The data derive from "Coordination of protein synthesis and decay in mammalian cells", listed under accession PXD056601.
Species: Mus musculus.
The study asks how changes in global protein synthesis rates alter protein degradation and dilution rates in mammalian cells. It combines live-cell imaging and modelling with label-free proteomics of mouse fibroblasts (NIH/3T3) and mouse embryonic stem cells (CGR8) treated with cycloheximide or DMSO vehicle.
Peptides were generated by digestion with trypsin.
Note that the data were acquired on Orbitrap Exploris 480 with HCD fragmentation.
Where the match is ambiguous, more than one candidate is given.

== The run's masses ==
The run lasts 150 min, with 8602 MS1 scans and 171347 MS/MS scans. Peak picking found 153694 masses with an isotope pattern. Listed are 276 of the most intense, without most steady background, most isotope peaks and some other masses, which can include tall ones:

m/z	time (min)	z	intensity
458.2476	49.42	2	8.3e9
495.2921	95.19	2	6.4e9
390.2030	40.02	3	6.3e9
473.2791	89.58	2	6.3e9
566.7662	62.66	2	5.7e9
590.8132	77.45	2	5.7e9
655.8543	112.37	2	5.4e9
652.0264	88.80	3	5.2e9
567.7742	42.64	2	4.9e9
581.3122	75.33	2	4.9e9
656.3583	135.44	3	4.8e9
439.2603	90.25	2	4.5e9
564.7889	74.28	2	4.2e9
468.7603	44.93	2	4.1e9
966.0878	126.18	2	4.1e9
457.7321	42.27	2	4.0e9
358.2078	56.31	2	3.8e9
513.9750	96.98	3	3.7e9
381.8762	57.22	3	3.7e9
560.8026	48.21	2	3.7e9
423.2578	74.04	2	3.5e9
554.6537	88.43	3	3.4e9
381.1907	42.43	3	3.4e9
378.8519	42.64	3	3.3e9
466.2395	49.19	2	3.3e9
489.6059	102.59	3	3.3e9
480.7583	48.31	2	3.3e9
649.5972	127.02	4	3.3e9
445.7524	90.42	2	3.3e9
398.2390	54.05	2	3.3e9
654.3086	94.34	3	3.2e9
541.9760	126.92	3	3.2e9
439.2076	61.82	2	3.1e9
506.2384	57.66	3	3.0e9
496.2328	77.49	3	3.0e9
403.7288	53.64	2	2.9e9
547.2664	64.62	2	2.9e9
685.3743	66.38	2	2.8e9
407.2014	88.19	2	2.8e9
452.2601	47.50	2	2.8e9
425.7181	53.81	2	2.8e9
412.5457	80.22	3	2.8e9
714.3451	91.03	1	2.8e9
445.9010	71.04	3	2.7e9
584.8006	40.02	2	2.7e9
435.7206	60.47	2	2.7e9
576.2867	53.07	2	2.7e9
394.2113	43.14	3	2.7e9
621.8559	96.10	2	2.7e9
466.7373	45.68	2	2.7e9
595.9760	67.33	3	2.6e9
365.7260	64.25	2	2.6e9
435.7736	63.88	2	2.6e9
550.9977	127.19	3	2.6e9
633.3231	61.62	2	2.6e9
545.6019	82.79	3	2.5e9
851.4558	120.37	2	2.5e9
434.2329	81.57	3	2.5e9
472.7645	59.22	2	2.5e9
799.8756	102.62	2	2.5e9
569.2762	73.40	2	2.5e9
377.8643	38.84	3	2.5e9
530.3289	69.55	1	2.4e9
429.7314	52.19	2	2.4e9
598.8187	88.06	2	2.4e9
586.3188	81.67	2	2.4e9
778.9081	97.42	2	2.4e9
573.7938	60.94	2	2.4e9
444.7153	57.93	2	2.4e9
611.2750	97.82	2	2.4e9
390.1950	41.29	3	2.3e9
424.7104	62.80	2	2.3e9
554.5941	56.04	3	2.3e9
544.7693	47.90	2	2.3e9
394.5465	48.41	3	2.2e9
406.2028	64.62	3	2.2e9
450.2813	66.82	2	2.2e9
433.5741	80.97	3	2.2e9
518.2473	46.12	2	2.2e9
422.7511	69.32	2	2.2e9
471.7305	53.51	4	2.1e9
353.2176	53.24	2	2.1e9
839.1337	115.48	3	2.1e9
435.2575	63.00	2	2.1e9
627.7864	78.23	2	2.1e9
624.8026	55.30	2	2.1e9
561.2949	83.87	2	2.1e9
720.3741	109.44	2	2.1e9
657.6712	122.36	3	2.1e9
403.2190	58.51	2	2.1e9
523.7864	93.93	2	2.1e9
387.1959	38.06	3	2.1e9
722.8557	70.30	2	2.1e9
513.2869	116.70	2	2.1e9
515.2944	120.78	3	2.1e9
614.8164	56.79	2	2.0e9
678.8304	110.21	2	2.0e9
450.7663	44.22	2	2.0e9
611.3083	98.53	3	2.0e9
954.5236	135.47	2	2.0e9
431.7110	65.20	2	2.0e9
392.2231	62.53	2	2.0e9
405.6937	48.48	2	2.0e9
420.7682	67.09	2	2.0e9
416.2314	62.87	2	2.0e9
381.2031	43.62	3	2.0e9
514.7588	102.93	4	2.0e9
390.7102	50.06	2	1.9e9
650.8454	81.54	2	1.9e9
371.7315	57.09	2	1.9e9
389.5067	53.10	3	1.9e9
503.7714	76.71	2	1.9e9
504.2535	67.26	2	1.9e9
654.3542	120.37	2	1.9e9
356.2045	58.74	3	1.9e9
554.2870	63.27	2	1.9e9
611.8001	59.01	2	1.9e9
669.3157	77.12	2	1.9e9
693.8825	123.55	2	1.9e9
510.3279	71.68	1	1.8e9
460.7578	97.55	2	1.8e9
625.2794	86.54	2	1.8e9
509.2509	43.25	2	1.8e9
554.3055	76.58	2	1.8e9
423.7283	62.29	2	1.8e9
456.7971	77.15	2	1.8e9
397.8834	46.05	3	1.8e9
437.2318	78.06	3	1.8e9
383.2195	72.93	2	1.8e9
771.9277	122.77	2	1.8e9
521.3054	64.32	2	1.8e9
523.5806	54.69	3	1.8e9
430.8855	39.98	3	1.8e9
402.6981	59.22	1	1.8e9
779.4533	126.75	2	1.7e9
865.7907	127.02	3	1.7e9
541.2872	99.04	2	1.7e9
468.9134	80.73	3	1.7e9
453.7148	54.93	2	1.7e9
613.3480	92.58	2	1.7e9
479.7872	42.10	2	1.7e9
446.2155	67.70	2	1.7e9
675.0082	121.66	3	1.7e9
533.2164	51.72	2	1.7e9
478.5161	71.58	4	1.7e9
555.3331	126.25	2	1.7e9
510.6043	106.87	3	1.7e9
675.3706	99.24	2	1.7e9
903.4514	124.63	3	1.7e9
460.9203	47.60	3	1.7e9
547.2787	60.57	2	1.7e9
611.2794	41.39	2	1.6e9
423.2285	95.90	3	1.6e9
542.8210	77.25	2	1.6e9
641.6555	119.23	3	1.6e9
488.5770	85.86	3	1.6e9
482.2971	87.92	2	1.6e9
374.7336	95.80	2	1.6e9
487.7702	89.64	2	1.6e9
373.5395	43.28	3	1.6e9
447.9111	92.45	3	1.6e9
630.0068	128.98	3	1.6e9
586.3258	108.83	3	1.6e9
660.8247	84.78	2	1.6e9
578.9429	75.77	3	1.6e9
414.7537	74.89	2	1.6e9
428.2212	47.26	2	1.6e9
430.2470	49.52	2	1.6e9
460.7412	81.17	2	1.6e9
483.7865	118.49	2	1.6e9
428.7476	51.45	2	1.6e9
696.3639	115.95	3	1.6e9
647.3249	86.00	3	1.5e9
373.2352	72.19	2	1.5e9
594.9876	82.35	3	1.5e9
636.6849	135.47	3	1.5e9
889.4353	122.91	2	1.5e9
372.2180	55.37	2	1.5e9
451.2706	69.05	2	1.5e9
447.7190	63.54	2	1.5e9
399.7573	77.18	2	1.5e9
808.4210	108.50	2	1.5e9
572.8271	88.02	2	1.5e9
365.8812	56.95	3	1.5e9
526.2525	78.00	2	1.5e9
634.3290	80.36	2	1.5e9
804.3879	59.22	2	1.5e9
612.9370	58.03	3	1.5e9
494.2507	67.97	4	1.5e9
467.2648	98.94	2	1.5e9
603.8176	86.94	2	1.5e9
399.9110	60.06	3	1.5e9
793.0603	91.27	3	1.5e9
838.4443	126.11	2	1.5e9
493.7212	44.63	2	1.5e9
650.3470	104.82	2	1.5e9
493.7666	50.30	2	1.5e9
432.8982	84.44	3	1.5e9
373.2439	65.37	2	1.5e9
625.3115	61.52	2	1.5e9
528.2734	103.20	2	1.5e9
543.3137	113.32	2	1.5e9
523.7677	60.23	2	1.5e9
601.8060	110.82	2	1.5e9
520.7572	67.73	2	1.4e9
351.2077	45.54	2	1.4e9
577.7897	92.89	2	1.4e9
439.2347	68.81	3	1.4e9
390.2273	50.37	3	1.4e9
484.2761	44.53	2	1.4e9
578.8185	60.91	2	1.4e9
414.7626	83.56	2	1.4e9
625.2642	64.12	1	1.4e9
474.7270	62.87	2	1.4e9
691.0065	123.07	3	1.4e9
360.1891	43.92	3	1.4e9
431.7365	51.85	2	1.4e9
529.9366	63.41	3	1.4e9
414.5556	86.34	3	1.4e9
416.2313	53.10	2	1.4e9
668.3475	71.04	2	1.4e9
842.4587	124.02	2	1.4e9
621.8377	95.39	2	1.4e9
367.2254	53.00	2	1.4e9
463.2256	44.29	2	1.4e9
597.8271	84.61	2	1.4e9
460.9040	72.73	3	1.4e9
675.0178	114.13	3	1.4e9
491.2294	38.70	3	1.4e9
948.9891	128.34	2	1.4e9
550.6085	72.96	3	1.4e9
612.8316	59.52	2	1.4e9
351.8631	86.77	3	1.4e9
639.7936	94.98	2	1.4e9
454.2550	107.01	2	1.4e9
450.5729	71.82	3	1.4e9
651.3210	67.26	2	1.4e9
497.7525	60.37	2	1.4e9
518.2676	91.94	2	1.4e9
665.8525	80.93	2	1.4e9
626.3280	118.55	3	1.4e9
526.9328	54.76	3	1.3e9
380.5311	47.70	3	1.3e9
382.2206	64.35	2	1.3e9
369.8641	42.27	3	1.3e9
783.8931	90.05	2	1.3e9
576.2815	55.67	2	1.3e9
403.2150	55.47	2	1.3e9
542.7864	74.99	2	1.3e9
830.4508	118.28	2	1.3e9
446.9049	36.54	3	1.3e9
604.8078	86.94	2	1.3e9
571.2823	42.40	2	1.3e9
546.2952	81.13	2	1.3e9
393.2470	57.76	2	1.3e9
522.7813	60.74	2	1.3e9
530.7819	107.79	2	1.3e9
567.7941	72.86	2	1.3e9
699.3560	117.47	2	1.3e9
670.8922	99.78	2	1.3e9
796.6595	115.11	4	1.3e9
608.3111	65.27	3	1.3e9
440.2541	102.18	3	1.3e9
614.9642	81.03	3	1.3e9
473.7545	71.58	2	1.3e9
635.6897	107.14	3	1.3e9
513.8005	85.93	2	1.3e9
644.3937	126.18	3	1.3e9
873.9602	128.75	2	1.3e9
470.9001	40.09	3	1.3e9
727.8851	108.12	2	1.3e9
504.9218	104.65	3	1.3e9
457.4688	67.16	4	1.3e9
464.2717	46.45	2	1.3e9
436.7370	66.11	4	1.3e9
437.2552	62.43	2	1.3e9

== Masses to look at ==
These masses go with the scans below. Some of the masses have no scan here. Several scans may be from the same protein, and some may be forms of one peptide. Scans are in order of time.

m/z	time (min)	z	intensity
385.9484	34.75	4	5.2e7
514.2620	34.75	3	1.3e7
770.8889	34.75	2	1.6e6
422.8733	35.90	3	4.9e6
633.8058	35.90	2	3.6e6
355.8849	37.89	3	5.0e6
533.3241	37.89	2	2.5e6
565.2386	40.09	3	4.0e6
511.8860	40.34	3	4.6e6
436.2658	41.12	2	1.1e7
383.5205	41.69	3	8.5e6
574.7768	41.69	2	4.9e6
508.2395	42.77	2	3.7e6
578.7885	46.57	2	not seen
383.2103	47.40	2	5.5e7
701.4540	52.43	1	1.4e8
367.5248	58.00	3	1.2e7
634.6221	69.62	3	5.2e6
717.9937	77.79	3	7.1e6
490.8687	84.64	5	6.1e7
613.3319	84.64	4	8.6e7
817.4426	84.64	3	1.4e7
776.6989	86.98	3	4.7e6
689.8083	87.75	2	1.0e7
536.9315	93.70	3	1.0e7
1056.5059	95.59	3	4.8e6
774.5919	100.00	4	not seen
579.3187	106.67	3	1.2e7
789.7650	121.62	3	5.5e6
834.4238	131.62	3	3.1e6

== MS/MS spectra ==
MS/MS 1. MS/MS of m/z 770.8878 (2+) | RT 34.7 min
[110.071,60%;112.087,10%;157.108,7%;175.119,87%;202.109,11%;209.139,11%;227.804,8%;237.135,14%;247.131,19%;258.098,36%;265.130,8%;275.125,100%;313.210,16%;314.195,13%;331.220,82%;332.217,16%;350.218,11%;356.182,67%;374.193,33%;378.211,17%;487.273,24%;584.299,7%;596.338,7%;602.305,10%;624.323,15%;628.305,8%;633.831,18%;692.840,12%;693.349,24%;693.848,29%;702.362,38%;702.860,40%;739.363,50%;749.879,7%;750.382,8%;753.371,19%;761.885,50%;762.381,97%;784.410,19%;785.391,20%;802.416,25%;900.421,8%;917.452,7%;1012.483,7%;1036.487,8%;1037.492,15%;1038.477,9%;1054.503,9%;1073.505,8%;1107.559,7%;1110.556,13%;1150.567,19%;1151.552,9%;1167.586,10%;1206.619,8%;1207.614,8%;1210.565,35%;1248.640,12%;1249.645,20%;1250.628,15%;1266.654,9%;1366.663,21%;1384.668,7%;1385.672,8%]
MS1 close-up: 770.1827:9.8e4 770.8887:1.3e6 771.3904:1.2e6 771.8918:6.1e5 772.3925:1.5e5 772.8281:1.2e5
Peptide call: HHVLHDQEVDRR
Certainty: 0.99
From: 2-oxoglutarate dehydrogenase-like, mitochondrial (Ogdhl, B2RXT3)
Ions assigned:
imm. H 110.071
imm. R-NH3 112.087
y(1)-H2O 157.108
y(1) 175.119
internal-HV-CO 209.139
internal-HV 237.135
a(2) 247.131
b(2) 275.125
y(2)-H2O 313.210
y(2)-NH3 314.195
y(2) 331.220
internal-HVL 350.218
b(3)-H2O 356.182
b(3) 374.193
b(4) 487.273
y(9)^2 584.299
y(10)^2 633.831
y(11)-H2O^2 693.349
y(11)-NH3^2 693.848
y(11)^2 702.362
y(11)^2 iso1 702.860
b(6) 739.363
precursor-H2O^2 761.885
precursor-NH3^2 762.381
y(6)-H2O 784.410
y(6)-NH3 785.391
y(6) 802.416
y(7)-NH3 900.421
y(7) 917.452
y(8)-H2O 1036.487
y(8) 1054.503
y(9)-NH3 1150.567
y(9) 1167.586
b(10) 1210.565
y(10)-H2O 1248.640
y(10) 1266.654
b(11) 1366.663

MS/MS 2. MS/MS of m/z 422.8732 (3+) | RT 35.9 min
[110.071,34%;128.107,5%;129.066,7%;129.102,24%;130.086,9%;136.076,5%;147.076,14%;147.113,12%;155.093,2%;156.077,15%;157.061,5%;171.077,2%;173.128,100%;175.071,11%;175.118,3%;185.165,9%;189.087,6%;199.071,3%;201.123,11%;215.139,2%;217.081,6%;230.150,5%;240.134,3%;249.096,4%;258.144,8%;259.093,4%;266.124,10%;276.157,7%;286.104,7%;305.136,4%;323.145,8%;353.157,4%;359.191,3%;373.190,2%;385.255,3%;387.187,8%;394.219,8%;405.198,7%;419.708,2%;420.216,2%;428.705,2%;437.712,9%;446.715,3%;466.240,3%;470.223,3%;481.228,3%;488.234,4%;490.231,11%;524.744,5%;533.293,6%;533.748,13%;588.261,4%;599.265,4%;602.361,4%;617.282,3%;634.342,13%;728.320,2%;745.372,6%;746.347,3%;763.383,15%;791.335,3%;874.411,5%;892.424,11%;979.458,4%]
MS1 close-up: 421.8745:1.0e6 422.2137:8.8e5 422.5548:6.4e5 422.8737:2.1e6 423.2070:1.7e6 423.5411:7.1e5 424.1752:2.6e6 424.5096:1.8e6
Peptide call: SLSSEETKEEK
Certainty: 0.99
From: Steroid receptor RNA activator 1 (Sra1, Q80VJ2)
Ions assigned:
y(1)-H2O 129.102
y(1)-NH3 130.086
internal-SS-CO 147.076
y(1) 147.113
internal-SS-H2O 157.061
a(2) 173.128
internal-SS 175.071
internal-SE-CO 189.087
internal-SE-H2O 199.071
b(2) 201.123
internal-SE 217.081
internal-TK 230.150
y(2)-H2O 258.144
internal-EE 259.093
y(2) 276.157
internal-ETK 359.191
y(6)-H2O^2 373.190
y(3)-H2O 387.187
y(3) 405.198
y(7)-H2O^2 437.712
y(7)^2 446.715
y(8)-H2O^2 481.228
internal-EETK 488.234
y(8)^2 490.231
y(9)-H2O^2 524.744
y(4) 533.293
y(9)^2 533.748
y(5) 634.342
y(6)-H2O 745.372
y(6) 763.383
y(7)-H2O 874.411
y(7) 892.424
y(8) 979.458

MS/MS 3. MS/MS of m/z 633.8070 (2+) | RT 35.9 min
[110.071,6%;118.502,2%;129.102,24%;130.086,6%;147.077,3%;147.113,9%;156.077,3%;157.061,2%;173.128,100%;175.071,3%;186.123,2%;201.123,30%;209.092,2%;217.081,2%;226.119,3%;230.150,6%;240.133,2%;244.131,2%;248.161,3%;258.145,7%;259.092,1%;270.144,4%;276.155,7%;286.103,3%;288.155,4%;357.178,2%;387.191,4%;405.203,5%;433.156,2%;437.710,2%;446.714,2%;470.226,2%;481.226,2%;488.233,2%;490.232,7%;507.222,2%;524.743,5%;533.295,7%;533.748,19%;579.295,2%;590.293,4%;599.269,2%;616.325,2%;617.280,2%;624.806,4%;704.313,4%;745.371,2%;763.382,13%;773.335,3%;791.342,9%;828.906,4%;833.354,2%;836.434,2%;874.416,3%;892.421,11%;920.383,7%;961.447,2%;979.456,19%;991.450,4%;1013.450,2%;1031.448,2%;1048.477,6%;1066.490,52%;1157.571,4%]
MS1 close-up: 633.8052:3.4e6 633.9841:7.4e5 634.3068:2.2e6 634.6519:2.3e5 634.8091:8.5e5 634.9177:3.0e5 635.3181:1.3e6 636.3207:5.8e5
Same neutral mass as scan 2, in a different charge state and at about the same time. Shared peaks include that scan's y(2), y(4), y(6), y(7), y(7)^2, y(8), y(8)^2 and y(9)^2.
Peptide call: SLSSEETKEEK
Certainty: 0.99
From: Steroid receptor RNA activator 1 (Sra1, Q80VJ2)
Ions assigned:
y(1)-H2O 129.102
y(1)-NH3 130.086
internal-SS-CO 147.077
y(1) 147.113
internal-SS-H2O 157.061
a(2) 173.128
internal-SS 175.071
b(2) 201.123
internal-SE 217.081
internal-TK 230.150
y(2)-H2O 258.145
internal-EE 259.092
b(3)-H2O 270.144
y(2) 276.155
b(3) 288.155
b(4)-H2O 357.178
y(3)-H2O 387.191
internal-SSEE 433.156
y(7)-H2O^2 437.710
y(7)^2 446.714
y(8)-H2O^2 481.226
internal-EETK 488.233
y(8)^2 490.232
y(9)-H2O^2 524.743
y(4) 533.295
y(9)^2 533.748
y(10)^2 590.293
y(5)-H2O 616.325
precursor-H2O^2 624.806
y(6)-H2O 745.371
y(6) 763.382
y(7)-H2O 874.416
y(7) 892.421
y(8)-H2O 961.447
y(8) 979.456
b(9) 991.450
y(9)-H2O 1048.477
y(9) 1066.490

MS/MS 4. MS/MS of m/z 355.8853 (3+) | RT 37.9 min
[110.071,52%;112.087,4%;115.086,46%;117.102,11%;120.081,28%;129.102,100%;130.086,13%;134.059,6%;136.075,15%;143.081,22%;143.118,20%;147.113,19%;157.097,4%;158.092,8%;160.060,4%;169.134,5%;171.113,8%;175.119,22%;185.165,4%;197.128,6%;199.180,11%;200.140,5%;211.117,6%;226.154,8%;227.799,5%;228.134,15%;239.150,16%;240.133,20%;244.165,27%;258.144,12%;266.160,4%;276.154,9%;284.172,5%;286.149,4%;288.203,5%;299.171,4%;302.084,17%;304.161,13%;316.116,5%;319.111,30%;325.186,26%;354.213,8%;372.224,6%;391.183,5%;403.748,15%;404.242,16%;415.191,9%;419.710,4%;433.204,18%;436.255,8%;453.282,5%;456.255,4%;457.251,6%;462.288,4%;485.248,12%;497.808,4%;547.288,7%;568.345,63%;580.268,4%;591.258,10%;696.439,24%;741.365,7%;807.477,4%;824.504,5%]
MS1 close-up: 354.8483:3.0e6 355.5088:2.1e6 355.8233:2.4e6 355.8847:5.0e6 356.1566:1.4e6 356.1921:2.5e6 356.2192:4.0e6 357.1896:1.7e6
Peptide call: AAVQKPVQPK
Certainty: 0.99
From: Small ribosomal subunit protein uS15m (Mrps15, Q9DC71)
Ions assigned:
a(2) 115.086
y(1)-H2O 129.102
y(1)-NH3 130.086
b(2) 143.081
y(1) 147.113
y(2)-H2O 226.154
y(2) 244.165
internal-AVQ 299.171
internal-PVQ 325.186
y(3)-H2O 354.213
y(3) 372.224
y(7)-NH3^2 404.242
y(4)-H2O 453.282
y(8)^2 462.288
y(9)^2 497.808
y(5) 568.345
y(6) 696.439
y(7)-NH3 807.477
y(7) 824.504

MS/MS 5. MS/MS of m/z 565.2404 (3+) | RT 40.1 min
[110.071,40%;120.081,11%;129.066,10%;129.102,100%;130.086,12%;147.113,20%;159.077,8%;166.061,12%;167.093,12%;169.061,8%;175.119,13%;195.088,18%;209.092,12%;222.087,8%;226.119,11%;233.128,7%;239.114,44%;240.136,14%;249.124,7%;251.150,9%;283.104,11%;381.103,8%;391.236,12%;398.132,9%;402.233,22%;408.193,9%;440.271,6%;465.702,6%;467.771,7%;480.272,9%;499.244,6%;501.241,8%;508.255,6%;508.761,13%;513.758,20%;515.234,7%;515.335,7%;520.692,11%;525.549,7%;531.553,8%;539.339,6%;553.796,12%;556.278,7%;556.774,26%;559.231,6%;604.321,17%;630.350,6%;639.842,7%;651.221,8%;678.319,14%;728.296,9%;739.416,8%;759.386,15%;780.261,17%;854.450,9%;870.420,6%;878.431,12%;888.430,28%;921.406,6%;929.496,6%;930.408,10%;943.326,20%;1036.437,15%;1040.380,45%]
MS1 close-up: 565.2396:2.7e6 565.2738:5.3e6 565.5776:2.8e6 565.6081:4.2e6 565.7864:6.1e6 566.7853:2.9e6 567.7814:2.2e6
Peptide call: AGGDSGNVDDDC[Carbamidomethyl]ERVK
Certainty: 0.90
From: Ubiquitin carboxyl-terminal hydrolase 47 (Usp47, Q8BY87)
Ions assigned:
b(2) 129.066
y(1)-H2O 129.102
y(1)-NH3 130.086
y(1) 147.113
b(4)-H2O 283.104
precursor-H2O^3 559.231
y(7) 921.406
y(8) 1036.437

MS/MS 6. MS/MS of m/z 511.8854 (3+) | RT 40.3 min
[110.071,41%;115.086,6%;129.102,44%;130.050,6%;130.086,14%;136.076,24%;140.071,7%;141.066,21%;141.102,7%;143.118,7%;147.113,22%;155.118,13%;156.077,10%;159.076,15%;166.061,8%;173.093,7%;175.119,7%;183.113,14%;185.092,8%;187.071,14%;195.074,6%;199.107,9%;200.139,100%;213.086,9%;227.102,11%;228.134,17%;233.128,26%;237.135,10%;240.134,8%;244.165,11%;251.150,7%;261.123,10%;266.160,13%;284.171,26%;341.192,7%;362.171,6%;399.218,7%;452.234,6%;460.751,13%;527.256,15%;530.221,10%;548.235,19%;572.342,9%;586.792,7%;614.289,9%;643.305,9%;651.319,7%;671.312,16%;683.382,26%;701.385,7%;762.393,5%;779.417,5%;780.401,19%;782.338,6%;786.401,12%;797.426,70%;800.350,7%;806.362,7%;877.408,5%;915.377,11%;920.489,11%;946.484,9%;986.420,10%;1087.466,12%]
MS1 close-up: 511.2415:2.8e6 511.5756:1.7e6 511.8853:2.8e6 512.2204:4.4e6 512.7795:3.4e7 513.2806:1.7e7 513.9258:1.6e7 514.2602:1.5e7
Peptide call: ADPYTADEGSGEGHK
Certainty: 0.99
From: Ubiquitin carboxyl-terminal hydrolase 47 (Usp47, Q8BY87)
Ions assigned:
imm. H 110.071
y(1)-H2O 129.102
y(1)-NH3 130.086
imm. Y 136.076
y(1) 147.113
a(2) 159.076
b(2) 187.071
y(2)-H2O 266.160
y(2) 284.171
y(3) 341.192
internal-PYT 362.171
y(5) 527.256
b(5)-H2O 530.221
b(5) 548.235
y(6) 614.289
y(7) 671.312
y(8)-H2O 782.338
y(8) 800.350
y(9) 915.377
y(10) 986.420
y(11) 1087.466

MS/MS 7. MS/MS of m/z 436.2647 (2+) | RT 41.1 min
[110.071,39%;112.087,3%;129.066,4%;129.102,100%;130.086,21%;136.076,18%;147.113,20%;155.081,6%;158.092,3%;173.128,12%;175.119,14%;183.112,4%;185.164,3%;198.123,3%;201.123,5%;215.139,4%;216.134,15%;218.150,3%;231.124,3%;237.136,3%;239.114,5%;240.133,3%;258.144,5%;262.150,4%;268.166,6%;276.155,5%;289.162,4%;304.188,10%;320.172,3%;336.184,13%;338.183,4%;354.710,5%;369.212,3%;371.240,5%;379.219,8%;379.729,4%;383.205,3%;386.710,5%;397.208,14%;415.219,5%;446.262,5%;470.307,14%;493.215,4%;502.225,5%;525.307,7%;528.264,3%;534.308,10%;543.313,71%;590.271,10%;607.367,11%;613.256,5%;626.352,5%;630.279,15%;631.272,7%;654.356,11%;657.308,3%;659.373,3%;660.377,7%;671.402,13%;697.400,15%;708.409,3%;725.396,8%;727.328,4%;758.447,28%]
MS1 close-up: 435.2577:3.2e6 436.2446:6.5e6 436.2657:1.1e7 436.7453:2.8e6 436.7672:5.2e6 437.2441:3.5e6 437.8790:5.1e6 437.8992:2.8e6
Peptide call: ISKPGLEK
Certainty: 0.99
From: Ubiquitin carboxyl-terminal hydrolase 47 (Usp47, Q8BY87)
Ions assigned:
y(1)-H2O 129.102
y(1)-NH3 130.086
y(1) 147.113
a(2) 173.128
b(2)-H2O 183.112
b(2) 201.123
y(2)-H2O 258.144
internal-PGL 268.166
y(2) 276.155
y(7)^2 379.729
internal-PGLE 397.208
y(4) 446.262
y(5)-H2O 525.307
y(5) 543.313
y(6) 671.402
y(7) 758.447

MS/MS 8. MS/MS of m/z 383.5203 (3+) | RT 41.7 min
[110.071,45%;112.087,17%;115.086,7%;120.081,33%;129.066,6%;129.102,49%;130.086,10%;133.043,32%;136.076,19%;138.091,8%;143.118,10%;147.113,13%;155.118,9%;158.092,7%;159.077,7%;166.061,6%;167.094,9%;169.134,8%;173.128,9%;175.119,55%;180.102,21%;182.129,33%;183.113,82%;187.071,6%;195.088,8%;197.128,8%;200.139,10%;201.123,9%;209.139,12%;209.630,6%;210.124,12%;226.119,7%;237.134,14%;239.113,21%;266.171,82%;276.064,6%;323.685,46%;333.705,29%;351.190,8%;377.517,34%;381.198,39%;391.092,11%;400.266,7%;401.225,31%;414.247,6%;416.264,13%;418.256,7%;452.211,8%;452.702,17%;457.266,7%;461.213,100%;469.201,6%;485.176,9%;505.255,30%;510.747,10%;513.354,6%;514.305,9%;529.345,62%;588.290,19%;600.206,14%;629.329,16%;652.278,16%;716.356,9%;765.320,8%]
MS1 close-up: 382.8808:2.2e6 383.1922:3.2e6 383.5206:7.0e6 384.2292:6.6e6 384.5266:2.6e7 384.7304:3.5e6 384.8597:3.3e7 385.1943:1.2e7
Peptide call: QVC[Carbamidomethyl]DDISRR
Certainty: 0.99
From: Steroid receptor RNA activator 1 (Sra1, Q80VJ2)
Ions assigned:
imm. R-NH3 112.087
imm. C(cam) 133.043
y(1)-NH3 158.092
internal-IS-CO 173.128
y(1) 175.119
internal-IS-H2O 183.113
a(2) 200.139
internal-IS 201.123
y(3)^2 209.630
b(2)-H2O 210.124
y(4)^2 266.171
internal-C[Carbamidomethyl]D 276.064
y(5)^2 323.685
precursor-H2O^3 377.517
y(6)^2 381.198
internal-C[Carbamidomethyl]DD 391.092
y(3)-NH3 401.225
y(3) 418.256
y(7)-H2O^2 452.211
y(7)-NH3^2 452.702
y(7)^2 461.213
b(4)-H2O 485.176
y(8)^2 510.747
y(4)-NH3 514.305
b(5)-H2O 600.206

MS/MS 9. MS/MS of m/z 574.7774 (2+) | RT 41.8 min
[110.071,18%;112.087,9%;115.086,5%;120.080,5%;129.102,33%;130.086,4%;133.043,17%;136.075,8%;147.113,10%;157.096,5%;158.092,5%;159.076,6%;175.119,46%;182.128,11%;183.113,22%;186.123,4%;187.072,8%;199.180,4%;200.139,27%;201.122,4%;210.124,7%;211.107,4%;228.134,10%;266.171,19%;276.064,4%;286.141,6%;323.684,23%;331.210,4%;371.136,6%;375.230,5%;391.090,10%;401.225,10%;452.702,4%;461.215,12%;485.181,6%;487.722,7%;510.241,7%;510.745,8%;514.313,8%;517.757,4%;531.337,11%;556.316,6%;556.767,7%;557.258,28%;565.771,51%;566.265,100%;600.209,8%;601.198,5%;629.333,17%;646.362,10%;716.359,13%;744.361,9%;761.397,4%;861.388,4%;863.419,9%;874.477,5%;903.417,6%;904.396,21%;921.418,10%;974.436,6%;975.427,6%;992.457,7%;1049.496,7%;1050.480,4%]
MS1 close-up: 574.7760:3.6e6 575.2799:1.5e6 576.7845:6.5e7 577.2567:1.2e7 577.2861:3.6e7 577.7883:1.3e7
Same neutral mass as scan 8, in a different charge state and at about the same time. The peaks in common include that scan's y(1), y(4)^2, y(5)^2, y(7)^2 and y(8)^2.
Peptide call: QVC[Carbamidomethyl]DDISRR
Certainty: 0.99
From: Steroid receptor RNA activator 1 (Sra1, Q80VJ2)
Ions assigned:
imm. R-NH3 112.087
imm. C(cam) 133.043
y(1)-NH3 158.092
y(1) 175.119
internal-IS-H2O 183.113
a(2) 200.139
internal-IS 201.122
b(2)-H2O 210.124
b(2)-NH3 211.107
b(2) 228.134
y(4)^2 266.171
internal-C[Carbamidomethyl]D 276.064
y(5)^2 323.684
b(3)-NH3 371.136
internal-C[Carbamidomethyl]DD 391.090
y(3)-NH3 401.225
y(7)-NH3^2 452.702
y(7)^2 461.215
b(4)-H2O 485.181
b(8)^2 487.722
y(8)^2 510.745
y(4)-NH3 514.313
y(4) 531.337
precursor-H2O^2 565.771
precursor-NH3^2 566.265
b(5)-H2O 600.209
b(5)-NH3 601.198
y(5)-NH3 629.333
y(5) 646.362
y(6)-NH3 744.361
y(6) 761.397
y(7)-H2O 903.417
y(7)-NH3 904.396
y(7) 921.418
b(8) 974.436

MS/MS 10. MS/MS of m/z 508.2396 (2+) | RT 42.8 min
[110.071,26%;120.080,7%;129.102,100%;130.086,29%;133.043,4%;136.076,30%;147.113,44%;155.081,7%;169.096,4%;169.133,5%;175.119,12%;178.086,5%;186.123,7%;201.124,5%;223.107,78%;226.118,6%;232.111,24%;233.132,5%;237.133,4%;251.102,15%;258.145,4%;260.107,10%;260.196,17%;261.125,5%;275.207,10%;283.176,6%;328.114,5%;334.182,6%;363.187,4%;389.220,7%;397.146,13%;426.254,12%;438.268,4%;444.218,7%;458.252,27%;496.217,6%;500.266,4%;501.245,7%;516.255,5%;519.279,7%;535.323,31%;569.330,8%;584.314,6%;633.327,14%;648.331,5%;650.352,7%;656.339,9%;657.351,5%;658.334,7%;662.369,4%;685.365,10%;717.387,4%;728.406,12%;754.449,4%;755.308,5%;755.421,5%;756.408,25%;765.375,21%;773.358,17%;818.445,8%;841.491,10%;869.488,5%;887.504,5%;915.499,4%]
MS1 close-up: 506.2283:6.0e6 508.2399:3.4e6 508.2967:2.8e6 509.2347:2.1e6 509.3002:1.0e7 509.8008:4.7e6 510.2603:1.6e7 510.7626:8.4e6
Peptide call: SYDDPYKK
Certainty: 0.99
From: RNA-binding protein 14 (Rbm14, Q8C2Q3)
Ions assigned:
y(1)-H2O 129.102
y(1)-NH3 130.086
imm. Y 136.076
y(1) 147.113
a(2) 223.107
b(2) 251.102
y(2) 275.207
internal-DDP 328.114
internal-PYK 389.220
y(3) 438.268
y(4) 535.323
y(5)-NH3 633.327
y(5) 650.352
y(6) 765.375

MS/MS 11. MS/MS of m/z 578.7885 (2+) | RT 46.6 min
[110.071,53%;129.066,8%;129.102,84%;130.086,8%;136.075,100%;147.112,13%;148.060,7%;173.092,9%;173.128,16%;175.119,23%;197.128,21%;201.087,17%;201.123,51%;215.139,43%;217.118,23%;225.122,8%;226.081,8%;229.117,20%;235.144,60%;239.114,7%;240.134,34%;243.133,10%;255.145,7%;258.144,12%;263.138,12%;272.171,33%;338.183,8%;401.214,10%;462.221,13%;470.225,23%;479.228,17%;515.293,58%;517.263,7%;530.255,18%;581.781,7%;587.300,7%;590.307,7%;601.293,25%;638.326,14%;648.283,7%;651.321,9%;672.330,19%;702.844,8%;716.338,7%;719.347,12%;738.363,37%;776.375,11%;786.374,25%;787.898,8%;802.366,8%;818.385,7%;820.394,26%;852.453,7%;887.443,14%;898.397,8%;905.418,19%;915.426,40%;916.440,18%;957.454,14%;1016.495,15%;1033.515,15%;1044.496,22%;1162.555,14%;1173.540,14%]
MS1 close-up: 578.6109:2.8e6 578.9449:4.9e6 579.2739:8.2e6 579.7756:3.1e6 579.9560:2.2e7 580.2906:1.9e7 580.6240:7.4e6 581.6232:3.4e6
Peptide call: QIENAAEEPR
Certainty: 0.90
From: Ubiquitin carboxyl-terminal hydrolase 47 (Usp47, Q8BY87)
Ions assigned:
y(1) 175.119
b(2)-NH3 225.122
y(2)-NH3 255.145
y(2) 272.171
y(3) 401.214
y(4) 530.255
y(5) 601.293
y(6) 672.330
y(7) 786.374
y(8)-NH3 898.397

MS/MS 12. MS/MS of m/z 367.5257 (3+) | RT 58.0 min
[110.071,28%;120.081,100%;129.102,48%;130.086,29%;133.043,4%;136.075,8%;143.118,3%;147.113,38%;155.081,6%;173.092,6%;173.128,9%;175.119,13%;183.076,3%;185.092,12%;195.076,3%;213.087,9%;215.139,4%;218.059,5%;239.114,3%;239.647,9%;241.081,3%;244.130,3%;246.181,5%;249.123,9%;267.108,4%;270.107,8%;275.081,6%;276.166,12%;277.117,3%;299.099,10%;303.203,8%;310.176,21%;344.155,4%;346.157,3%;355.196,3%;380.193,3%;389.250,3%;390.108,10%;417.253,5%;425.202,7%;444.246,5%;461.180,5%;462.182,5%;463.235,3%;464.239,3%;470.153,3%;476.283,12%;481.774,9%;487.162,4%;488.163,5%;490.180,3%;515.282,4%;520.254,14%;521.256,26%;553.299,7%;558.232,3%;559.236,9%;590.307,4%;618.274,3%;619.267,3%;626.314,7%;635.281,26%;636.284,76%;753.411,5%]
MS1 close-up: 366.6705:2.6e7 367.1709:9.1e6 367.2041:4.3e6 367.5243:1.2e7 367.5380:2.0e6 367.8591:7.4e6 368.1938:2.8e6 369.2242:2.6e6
Peptide call: FEASIKDYK
Certainty: 0.99
From: DNA-directed RNA polymerases I and III subunit RPAC2 (Polr1d, P97304)
Ions assigned:
imm. F 120.081
y(1)-H2O 129.102
y(1)-NH3 130.086
imm. Y 136.075
y(1) 147.113
a(2) 249.123
b(2) 277.117
y(2) 310.176
y(3) 425.202
internal-SIKD 444.246
y(4) 553.299
y(6) 753.411

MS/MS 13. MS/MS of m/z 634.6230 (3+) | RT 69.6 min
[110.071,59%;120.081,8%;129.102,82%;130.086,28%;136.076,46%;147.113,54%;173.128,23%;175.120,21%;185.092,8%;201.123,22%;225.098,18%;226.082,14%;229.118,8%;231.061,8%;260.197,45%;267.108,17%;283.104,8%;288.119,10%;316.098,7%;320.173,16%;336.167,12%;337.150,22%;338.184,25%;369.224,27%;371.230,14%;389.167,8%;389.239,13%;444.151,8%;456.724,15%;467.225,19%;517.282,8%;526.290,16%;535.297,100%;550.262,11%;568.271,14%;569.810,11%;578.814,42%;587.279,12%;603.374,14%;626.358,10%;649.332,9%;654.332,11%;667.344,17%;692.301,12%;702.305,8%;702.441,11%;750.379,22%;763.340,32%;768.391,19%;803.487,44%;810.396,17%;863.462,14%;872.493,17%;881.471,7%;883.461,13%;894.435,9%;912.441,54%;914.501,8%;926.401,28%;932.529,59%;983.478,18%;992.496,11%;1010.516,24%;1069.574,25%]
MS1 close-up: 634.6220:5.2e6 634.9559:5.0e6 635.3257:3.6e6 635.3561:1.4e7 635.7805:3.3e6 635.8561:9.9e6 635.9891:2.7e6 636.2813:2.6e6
Peptide call: ENGVTTADMAPLDHTSDK
Certainty: 0.90
From: Ubiquitin carboxyl-terminal hydrolase 47 (Usp47, Q8BY87)
Ions assigned:
imm. H 110.071
y(1)-H2O 129.102
y(1)-NH3 130.086
y(1) 147.113
b(2)-H2O 226.082
b(3)-H2O 283.104
internal-TAD 288.119
internal-TTAD 389.167
y(8)^2 456.724
y(5) 587.279
y(6) 702.305
y(8)-H2O 894.435
y(8) 912.441
y(9) 983.478
Probable second peptide in the scan: LSHETVTIELK, charge 2, m/z 635.36; its peaks: b(2) 201.123, y(2) 260.197, b(3) 338.184, y(3) 389.239, b(4) 467.225, b(5) 568.271, y(5) 603.374, b(6) 667.344, y(6) 702.441, b(7) 768.391, y(7) 803.487, b(8) 881.471, y(8) 932.529, b(9) 1010.516

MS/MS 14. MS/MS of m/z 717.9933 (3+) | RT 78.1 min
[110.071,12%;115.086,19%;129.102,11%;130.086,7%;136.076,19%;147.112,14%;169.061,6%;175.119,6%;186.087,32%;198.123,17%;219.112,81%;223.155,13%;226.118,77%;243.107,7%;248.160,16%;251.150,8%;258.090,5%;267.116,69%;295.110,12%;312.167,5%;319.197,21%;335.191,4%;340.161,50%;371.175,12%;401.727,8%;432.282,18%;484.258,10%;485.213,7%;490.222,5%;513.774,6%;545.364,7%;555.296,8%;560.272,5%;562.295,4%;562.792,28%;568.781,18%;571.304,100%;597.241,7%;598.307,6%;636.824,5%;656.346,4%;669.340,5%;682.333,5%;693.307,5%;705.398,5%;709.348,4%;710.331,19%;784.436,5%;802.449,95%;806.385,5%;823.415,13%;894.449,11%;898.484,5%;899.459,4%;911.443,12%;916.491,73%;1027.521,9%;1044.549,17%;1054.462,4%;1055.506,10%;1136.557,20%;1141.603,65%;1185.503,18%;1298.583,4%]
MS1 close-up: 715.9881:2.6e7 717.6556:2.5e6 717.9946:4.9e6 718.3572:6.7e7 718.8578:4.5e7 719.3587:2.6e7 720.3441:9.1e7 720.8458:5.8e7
Peptide call: unknown

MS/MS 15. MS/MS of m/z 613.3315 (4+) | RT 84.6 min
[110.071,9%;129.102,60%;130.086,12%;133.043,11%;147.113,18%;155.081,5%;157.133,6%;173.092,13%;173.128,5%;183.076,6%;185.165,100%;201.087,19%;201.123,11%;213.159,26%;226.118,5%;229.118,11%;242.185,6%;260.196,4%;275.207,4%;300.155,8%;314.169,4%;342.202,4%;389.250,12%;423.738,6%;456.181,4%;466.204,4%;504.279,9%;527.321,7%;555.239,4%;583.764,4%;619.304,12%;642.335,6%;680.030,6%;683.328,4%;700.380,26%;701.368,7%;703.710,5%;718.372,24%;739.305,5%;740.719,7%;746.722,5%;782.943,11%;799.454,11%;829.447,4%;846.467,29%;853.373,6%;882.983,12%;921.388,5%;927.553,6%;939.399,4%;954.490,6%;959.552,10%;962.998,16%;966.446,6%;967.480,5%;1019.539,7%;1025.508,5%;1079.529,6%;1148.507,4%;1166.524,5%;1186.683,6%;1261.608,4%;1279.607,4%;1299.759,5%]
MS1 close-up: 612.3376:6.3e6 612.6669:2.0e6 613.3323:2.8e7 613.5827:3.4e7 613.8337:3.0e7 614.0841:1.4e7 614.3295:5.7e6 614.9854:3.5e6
Peptide call: LVEALC[Carbamidomethyl]AEHQINLIKVDDNKK
Certainty: 0.99
From: Small ribosomal subunit protein eS12 (Rps12, P63323)
Ions assigned:
imm. H 110.071
y(1)-H2O 129.102
y(1)-NH3 130.086
imm. C(cam) 133.043
y(1) 147.113
internal-EA-CO 173.092
internal-EA-H2O 183.076
a(2) 185.165
internal-EA 201.087
internal-VE-CO 201.123
b(2) 213.159
internal-VE 229.118
internal-IK 242.185
y(2) 275.207
internal-VEA 300.155
internal-EAL 314.169
b(3) 342.202
y(3) 389.250
y(7)^2 423.738
internal-AEHQ 466.204
y(4) 504.279
y(5) 619.304
y(16)^3 642.335
y(17)^3 680.030
y(18)^3 703.710
y(6) 718.372
y(19)^3 746.722
y(13)^2 782.943
y(7)-NH3 829.447
y(7) 846.467
y(15)^2 882.983
y(16)-NH3^2 954.490
y(8) 959.552
y(16)^2 962.998
y(17)^2 1019.539
y(10) 1186.683
y(11) 1299.759

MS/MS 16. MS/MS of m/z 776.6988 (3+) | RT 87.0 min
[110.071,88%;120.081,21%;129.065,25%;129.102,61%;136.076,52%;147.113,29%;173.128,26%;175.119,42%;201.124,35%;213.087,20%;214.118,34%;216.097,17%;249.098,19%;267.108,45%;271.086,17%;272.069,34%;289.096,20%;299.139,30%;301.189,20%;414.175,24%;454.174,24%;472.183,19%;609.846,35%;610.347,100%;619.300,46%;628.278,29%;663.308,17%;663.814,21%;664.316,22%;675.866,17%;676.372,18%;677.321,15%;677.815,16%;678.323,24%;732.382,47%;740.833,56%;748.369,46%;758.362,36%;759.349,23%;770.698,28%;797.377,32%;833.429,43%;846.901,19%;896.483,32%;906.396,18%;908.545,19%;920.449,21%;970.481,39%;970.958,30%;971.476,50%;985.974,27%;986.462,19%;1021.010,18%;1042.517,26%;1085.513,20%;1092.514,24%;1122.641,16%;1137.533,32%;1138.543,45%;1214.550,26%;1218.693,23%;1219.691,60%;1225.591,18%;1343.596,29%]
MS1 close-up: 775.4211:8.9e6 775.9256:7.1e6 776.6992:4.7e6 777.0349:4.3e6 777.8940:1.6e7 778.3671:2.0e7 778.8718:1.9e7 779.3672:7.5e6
Peptide call: QC[Carbamidomethyl]VTFVLHEEDHTLGNC[Carbamidomethyl]LR
Certainty: 0.99
From: DNA-directed RNA polymerases I and III subunit RPAC2 (Polr1d, P97304)
Ions assigned:
imm. H 110.071
imm. F 120.081
y(1) 175.119
b(2)-H2O 271.086
b(2)-NH3 272.069
b(2) 289.096
b(4)-NH3 472.183
y(5) 619.300
y(11)-H2O^2 663.308
y(11)-H2O^2 iso1 663.814
y(11)-H2O^2 iso2 664.316
y(6) 732.382
y(12)^2 740.833
precursor-H2O^3 770.698
y(13)^2 797.377
y(7) 833.429
y(14)^2 846.901
y(15)^2 920.449
y(8) 970.481
y(16)^2 970.958
y(9) 1085.513
y(10) 1214.550
y(11) 1343.596

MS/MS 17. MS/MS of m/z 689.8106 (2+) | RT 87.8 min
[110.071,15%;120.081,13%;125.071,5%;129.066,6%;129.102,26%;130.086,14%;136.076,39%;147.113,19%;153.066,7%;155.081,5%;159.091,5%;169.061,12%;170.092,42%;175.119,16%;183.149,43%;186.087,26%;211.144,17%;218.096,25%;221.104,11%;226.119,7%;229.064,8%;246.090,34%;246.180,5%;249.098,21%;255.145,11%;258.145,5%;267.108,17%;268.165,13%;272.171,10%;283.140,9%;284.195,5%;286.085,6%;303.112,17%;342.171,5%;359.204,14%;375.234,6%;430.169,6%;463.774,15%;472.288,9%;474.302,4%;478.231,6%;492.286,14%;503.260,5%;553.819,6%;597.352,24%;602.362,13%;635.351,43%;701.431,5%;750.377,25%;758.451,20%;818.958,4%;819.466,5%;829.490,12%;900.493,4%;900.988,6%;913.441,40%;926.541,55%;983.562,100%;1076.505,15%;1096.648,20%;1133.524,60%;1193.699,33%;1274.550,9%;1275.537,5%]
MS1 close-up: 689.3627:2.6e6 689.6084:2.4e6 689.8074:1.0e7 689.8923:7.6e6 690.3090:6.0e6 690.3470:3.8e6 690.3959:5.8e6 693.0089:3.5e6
Peptide call: NMGYYDYISPR
Certainty: 0.99
From: 2-oxoglutarate dehydrogenase-like, mitochondrial (Ogdhl, B2RXT3)
Ions assigned:
imm. Y 136.076
y(1) 175.119
a(2) 218.096
b(2)-NH3 229.064
b(2) 246.090
y(2)-NH3 255.145
y(2) 272.171
b(3)-NH3 286.085
b(3) 303.112
y(3) 359.204
y(4) 472.288
y(5) 635.351
y(6) 750.377
y(7) 913.441
y(8) 1076.505
y(9) 1133.524
Probable second peptide in the scan: GQPLGPAGVQVSLR, charge 2, m/z 689.89; its peaks: b(2) 186.087, b(3) 283.140, y(3) 375.234, y(4) 474.302, y(5) 602.362, y(6) 701.431, y(7) 758.451, y(8) 829.490, y(9) 926.541, y(10) 983.562, y(11) 1096.648, y(12) 1193.699

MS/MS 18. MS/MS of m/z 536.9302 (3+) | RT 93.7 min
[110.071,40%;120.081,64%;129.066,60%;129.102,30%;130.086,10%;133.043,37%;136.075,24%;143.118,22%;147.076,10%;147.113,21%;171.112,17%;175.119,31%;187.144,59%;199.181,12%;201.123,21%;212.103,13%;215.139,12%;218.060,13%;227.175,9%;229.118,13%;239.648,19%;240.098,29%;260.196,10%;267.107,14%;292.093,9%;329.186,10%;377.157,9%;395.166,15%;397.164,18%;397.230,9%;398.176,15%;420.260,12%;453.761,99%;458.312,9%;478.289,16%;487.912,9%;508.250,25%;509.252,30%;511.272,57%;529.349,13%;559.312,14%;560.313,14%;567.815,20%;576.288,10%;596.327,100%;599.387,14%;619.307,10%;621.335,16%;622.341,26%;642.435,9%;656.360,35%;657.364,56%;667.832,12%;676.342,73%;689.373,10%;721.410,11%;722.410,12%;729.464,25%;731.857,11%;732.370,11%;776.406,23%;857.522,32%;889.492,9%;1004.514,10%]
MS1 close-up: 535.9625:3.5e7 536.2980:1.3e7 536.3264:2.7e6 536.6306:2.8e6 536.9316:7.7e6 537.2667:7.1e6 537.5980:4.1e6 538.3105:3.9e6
Peptide call: EQC[Carbamidomethyl]GLDLSIDRFR
Certainty: 0.99
From: Ubiquitin carboxyl-terminal hydrolase 47 (Usp47, Q8BY87)
Ions assigned:
imm. F 120.081
imm. C(cam) 133.043
internal-GL-CO 143.118
internal-GL 171.112
y(1) 175.119
internal-LS 201.123
internal-C[Carbamidomethyl]G 218.060
internal-LD 229.118
y(3)^2 239.648
b(2)-H2O 240.098
y(7)^2 453.761
y(3) 478.289
y(8)^2 511.272
y(9)^2 567.815
y(4)-NH3 576.288
y(10)^2 596.327
y(11)-NH3^2 667.832
y(11)^2 676.342
y(5)-NH3 689.373
y(12)-NH3^2 731.857
y(6)-NH3 776.406
y(7)-NH3 889.492
y(8)-NH3 1004.514

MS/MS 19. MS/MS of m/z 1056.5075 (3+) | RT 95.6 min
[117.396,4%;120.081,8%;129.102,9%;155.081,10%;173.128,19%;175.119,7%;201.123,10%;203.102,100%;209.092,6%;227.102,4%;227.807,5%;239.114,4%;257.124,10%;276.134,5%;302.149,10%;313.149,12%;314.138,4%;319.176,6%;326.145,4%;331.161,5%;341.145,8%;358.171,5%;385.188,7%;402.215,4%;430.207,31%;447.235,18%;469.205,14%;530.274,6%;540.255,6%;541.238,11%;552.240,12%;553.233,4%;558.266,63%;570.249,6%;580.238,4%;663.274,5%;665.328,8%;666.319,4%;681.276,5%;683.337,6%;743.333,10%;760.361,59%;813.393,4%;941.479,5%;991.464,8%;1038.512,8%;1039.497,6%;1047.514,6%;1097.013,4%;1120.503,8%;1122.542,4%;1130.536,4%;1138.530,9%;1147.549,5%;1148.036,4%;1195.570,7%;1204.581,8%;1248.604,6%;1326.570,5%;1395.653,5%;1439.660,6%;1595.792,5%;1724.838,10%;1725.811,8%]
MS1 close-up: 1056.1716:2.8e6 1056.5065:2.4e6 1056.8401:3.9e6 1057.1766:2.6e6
Peptide call: SLSSEETKEEKFTVEPENQTIPGFQQPS as its M+1 isotope
Certainty: 0.85
From: Steroid receptor RNA activator 1 (Sra1, Q80VJ2)
Ions assigned:
imm. F 120.081
internal-PG 155.081
a(2) 173.128
b(2) 201.123
y(2) 203.102
internal-EP-H2O 209.092
internal-EP 227.102
internal-QQ 257.124
internal-FQ 276.134
internal-PGF 302.149
y(3)-H2O 313.149
y(3)-NH3 314.138
y(3) 331.161
internal-PEN 341.145
internal-PGFQ 430.207
internal-PENQ 469.205
b(10)-NH3^2 552.240
internal-PGFQQ 558.266
internal-PENQT 570.249
internal-PENQTI 683.337
y(7)-NH3 743.333
y(7) 760.361
b(9) 991.464
b(19)^2 1097.013
b(10) 1120.503
b(20)-H2O^2 1138.530
b(20)^2 1147.549
b(21)-NH3^2 1195.570
b(11) 1248.604
b(12) 1395.653
b(14) 1595.792
b(15) 1724.838

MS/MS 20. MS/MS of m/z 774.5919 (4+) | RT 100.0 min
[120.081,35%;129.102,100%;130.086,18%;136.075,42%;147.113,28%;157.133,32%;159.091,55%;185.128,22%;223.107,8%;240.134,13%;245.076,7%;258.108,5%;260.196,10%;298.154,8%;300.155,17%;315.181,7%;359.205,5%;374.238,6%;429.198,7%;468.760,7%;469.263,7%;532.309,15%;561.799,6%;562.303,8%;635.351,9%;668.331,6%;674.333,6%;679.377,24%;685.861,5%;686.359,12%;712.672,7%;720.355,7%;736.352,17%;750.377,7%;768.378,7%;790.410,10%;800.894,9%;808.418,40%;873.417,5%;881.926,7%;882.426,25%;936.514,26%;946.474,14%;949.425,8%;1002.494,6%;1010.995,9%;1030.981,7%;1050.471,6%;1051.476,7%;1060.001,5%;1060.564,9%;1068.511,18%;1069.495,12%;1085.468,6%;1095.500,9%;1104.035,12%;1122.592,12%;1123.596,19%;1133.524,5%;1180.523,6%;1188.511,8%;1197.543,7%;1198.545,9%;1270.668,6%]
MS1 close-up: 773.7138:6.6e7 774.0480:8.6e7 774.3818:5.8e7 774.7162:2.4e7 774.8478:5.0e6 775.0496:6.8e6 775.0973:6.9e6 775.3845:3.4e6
Relative to scan 17, the neutral mass is about 1716.73 Da heavier. The peaks in common include that scan's y(3), y(5), y(6) and y(9).
Peptide call: YSGAELVWC[Carbamidomethyl]QEEHKNMGYYDYISPR
Certainty: 0.60
From: 2-oxoglutarate dehydrogenase-like, mitochondrial (Ogdhl, B2RXT3), if the peptide is right
Ions assigned:
imm. Y 136.075
imm. W 159.091
a(2) 223.107
y(3) 359.205
y(5) 635.351
b(7) 720.355
y(6) 750.377
y(9) 1133.524
y(18)^2 1188.511
Probable second peptide in the scan: IADEKYNDTFWKEFGTNIK, charge 3, m/z 773.71; its peaks: y(1) 147.113, b(2) 185.128, y(2) 260.196, b(3) 300.155, y(3) 374.238, b(4) 429.198, y(5) 532.309, y(6) 679.377, y(7) 808.418, y(8) 936.514, b(8) 949.425, b(9) 1050.471, y(9) 1122.592, b(10) 1197.543

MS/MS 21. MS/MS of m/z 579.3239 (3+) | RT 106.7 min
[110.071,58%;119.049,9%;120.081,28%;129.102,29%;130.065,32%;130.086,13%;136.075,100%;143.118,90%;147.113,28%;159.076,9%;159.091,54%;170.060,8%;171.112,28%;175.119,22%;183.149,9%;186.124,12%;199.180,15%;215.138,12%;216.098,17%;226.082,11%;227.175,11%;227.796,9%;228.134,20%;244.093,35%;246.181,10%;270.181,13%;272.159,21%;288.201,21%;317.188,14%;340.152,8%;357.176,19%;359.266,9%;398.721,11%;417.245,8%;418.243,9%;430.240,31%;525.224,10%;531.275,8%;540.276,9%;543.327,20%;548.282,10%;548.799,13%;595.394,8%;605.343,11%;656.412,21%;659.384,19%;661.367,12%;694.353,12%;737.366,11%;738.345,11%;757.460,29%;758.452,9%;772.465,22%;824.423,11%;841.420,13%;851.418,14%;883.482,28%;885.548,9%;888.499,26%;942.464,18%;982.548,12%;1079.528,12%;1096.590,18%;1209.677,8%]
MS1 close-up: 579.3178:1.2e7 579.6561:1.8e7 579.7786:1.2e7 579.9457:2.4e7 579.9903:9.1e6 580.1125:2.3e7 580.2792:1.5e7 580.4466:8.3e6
Peptide call: GLNELLNVC[Carbamidomethyl]QHVLVK
Certainty: 0.99
From: DNA-directed RNA polymerases I and III subunit RPAC2 (Polr1d, P97304)
Ions assigned:
imm. H 110.071
y(1)-H2O 129.102
y(1)-NH3 130.086
a(2) 143.118
y(1) 147.113
b(2) 171.112
y(2) 246.181
internal-LNE 357.176
y(3) 359.266
internal-VC[Carbamidomethyl]QH 525.224
y(9)^2 548.799
y(5) 595.394
y(10)^2 605.343
y(7) 883.482
y(8) 982.548
y(9) 1096.590
y(10) 1209.677
Probable second peptide in the scan: LGVMTLLPASR, charge 2, m/z 579.34; its peaks: y(1) 175.119, b(3) 270.181, y(4) 430.240, y(5) 543.327, y(6) 656.412, y(7) 757.460, y(8) 888.499

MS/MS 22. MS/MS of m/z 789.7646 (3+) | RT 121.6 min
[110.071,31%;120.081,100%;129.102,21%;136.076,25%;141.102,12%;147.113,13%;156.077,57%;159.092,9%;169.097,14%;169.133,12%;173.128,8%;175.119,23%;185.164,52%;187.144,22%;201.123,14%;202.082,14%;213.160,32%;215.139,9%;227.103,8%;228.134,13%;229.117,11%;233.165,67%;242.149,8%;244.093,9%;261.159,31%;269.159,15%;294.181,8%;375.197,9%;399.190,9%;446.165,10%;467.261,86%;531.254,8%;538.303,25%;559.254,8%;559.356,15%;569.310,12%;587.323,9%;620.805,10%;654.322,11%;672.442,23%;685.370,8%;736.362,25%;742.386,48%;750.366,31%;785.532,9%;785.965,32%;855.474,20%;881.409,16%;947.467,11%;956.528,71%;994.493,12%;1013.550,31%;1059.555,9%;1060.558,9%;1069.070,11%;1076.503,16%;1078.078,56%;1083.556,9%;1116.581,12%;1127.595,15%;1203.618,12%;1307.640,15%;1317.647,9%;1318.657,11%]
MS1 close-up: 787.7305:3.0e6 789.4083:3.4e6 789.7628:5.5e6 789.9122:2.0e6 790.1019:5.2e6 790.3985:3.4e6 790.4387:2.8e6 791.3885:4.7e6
Peptide call: IVENPEDSRTLEAQIIALTVR
Certainty: 0.90
From: Small ribosomal subunit protein uS15m (Mrps15, Q9DC71)
Ions assigned:
y(1) 175.119
a(2) 185.164
b(2) 213.160
y(5) 559.356
y(6) 672.442
y(7) 785.532
y(14)^2 785.965
y(17)^2 956.528
y(18)^2 1013.550
y(19)-H2O^2 1069.070
y(19)^2 1078.078
y(20)^2 1127.595

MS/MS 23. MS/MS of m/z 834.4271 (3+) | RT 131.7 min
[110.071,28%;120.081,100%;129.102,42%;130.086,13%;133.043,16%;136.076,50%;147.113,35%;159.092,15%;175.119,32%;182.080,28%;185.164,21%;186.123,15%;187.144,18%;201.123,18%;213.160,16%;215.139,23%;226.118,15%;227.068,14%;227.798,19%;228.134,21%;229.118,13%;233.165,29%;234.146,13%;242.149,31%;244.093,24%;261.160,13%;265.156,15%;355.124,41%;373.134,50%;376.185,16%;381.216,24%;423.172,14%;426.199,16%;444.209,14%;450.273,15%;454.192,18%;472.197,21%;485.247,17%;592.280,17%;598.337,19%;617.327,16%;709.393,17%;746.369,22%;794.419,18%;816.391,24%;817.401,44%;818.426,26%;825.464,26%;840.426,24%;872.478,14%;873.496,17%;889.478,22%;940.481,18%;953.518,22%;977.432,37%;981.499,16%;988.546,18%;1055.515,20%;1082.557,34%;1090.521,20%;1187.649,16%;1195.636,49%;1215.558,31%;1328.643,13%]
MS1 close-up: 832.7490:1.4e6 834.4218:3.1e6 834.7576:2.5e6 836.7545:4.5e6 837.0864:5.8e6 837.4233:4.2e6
Peptide call: VSTLNVWPLYIC[Carbamidomethyl]DDGAVIFYR
Certainty: 0.90
From: Ubiquitin carboxyl-terminal hydrolase 47 (Usp47, Q8BY87)
Ions assigned:
imm. F 120.081
imm. C(cam) 133.043
imm. Y 136.076
imm. W 159.092
y(1) 175.119
internal-GAV 228.134
internal-DGA 244.093
y(3) 485.247
y(4) 598.337
y(7) 825.464
y(8) 940.481
y(9) 1055.515
y(10) 1215.558
y(11) 1328.643

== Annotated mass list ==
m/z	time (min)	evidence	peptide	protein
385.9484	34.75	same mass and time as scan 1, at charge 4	HHVLHDQEVDRR	Ogdhl
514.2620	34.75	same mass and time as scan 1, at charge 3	HHVLHDQEVDRR	Ogdhl
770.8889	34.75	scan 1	HHVLHDQEVDRR	Ogdhl
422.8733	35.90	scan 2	SLSSEETKEEK	Sra1
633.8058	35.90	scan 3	SLSSEETKEEK	Sra1
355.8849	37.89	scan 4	AAVQKPVQPK	Mrps15
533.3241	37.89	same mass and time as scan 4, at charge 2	AAVQKPVQPK	Mrps15
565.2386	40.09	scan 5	AGGDSGNVDDDC[Carbamidomethyl]ERVK	Usp47
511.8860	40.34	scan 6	ADPYTADEGSGEGHK	Usp47
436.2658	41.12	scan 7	ISKPGLEK	Usp47
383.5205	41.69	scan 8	QVC[Carbamidomethyl]DDISRR	Sra1
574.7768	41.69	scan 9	QVC[Carbamidomethyl]DDISRR	Sra1
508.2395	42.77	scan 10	SYDDPYKK	Rbm14
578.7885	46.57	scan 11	QIENAAEEPR	Usp47
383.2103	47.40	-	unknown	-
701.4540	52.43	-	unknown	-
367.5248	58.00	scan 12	FEASIKDYK	Polr1d
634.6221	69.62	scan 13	ENGVTTADMAPLDHTSDK	Usp47
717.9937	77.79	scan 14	unknown	-
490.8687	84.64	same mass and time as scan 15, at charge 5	LVEALC[Carbamidomethyl]AEHQINLIKVDDNKK	Rps12
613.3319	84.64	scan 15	LVEALC[Carbamidomethyl]AEHQINLIKVDDNKK	Rps12
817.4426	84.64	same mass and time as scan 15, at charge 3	LVEALC[Carbamidomethyl]AEHQINLIKVDDNKK	Rps12
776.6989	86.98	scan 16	QC[Carbamidomethyl]VTFVLHEEDHTLGNC[Carbamidomethyl]LR	Polr1d
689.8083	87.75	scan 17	NMGYYDYISPR	Ogdhl
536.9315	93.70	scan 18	EQC[Carbamidomethyl]GLDLSIDRFR	Usp47
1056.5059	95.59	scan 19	SLSSEETKEEKFTVEPENQTIPGFQQPS as its M+1 isotope	Sra1
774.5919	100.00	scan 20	YSGAELVWC[Carbamidomethyl]QEEHKNMGYYDYISPR (uncertain)	Ogdhl, if the peptide is right
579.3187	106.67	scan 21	GLNELLNVC[Carbamidomethyl]QHVLVK	Polr1d
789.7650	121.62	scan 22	IVENPEDSRTLEAQIIALTVR	Mrps15
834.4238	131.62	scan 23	VSTLNVWPLYIC[Carbamidomethyl]DDGAVIFYR	Usp47

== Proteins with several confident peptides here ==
- Scans 1 and 17: 2 peptides of 2-oxoglutarate dehydrogenase-like, mitochondrial (Ogdhl, B2RXT3). These scans cover residues 674-685 and 948-958 of its 1010 residues. Scan 20 may belong here too.
- Scans 2, 3, 8, 9 and 19: 3 peptides of Steroid receptor RNA activator 1 (Sra1, Q80VJ2). These scans cover residues 118-126 and 193-220 of its 220 residues.
- Scans 4 and 22: 2 peptides of Small ribosomal subunit protein uS15m (Mrps15, Q9DC71). These scans cover residues 53-62 and 116-136 of its 258 residues.
- Scans 5, 6, 7, 11, 13, 18 and 23: 7 peptides of Ubiquitin carboxyl-terminal hydrolase 47 (Usp47, Q8BY87). These scans cover residues 33-42, 93-110, 475-482, 845-860, 1037-1051, 1166-1178 and 1299-1319 of its 1376 residues.
- Scans 12, 16 and 21: 3 peptides of DNA-directed RNA polymerases I and III subunit RPAC2 (Polr1d, P97304). These scans cover residues 38-56 and 99-122 of its 133 residues.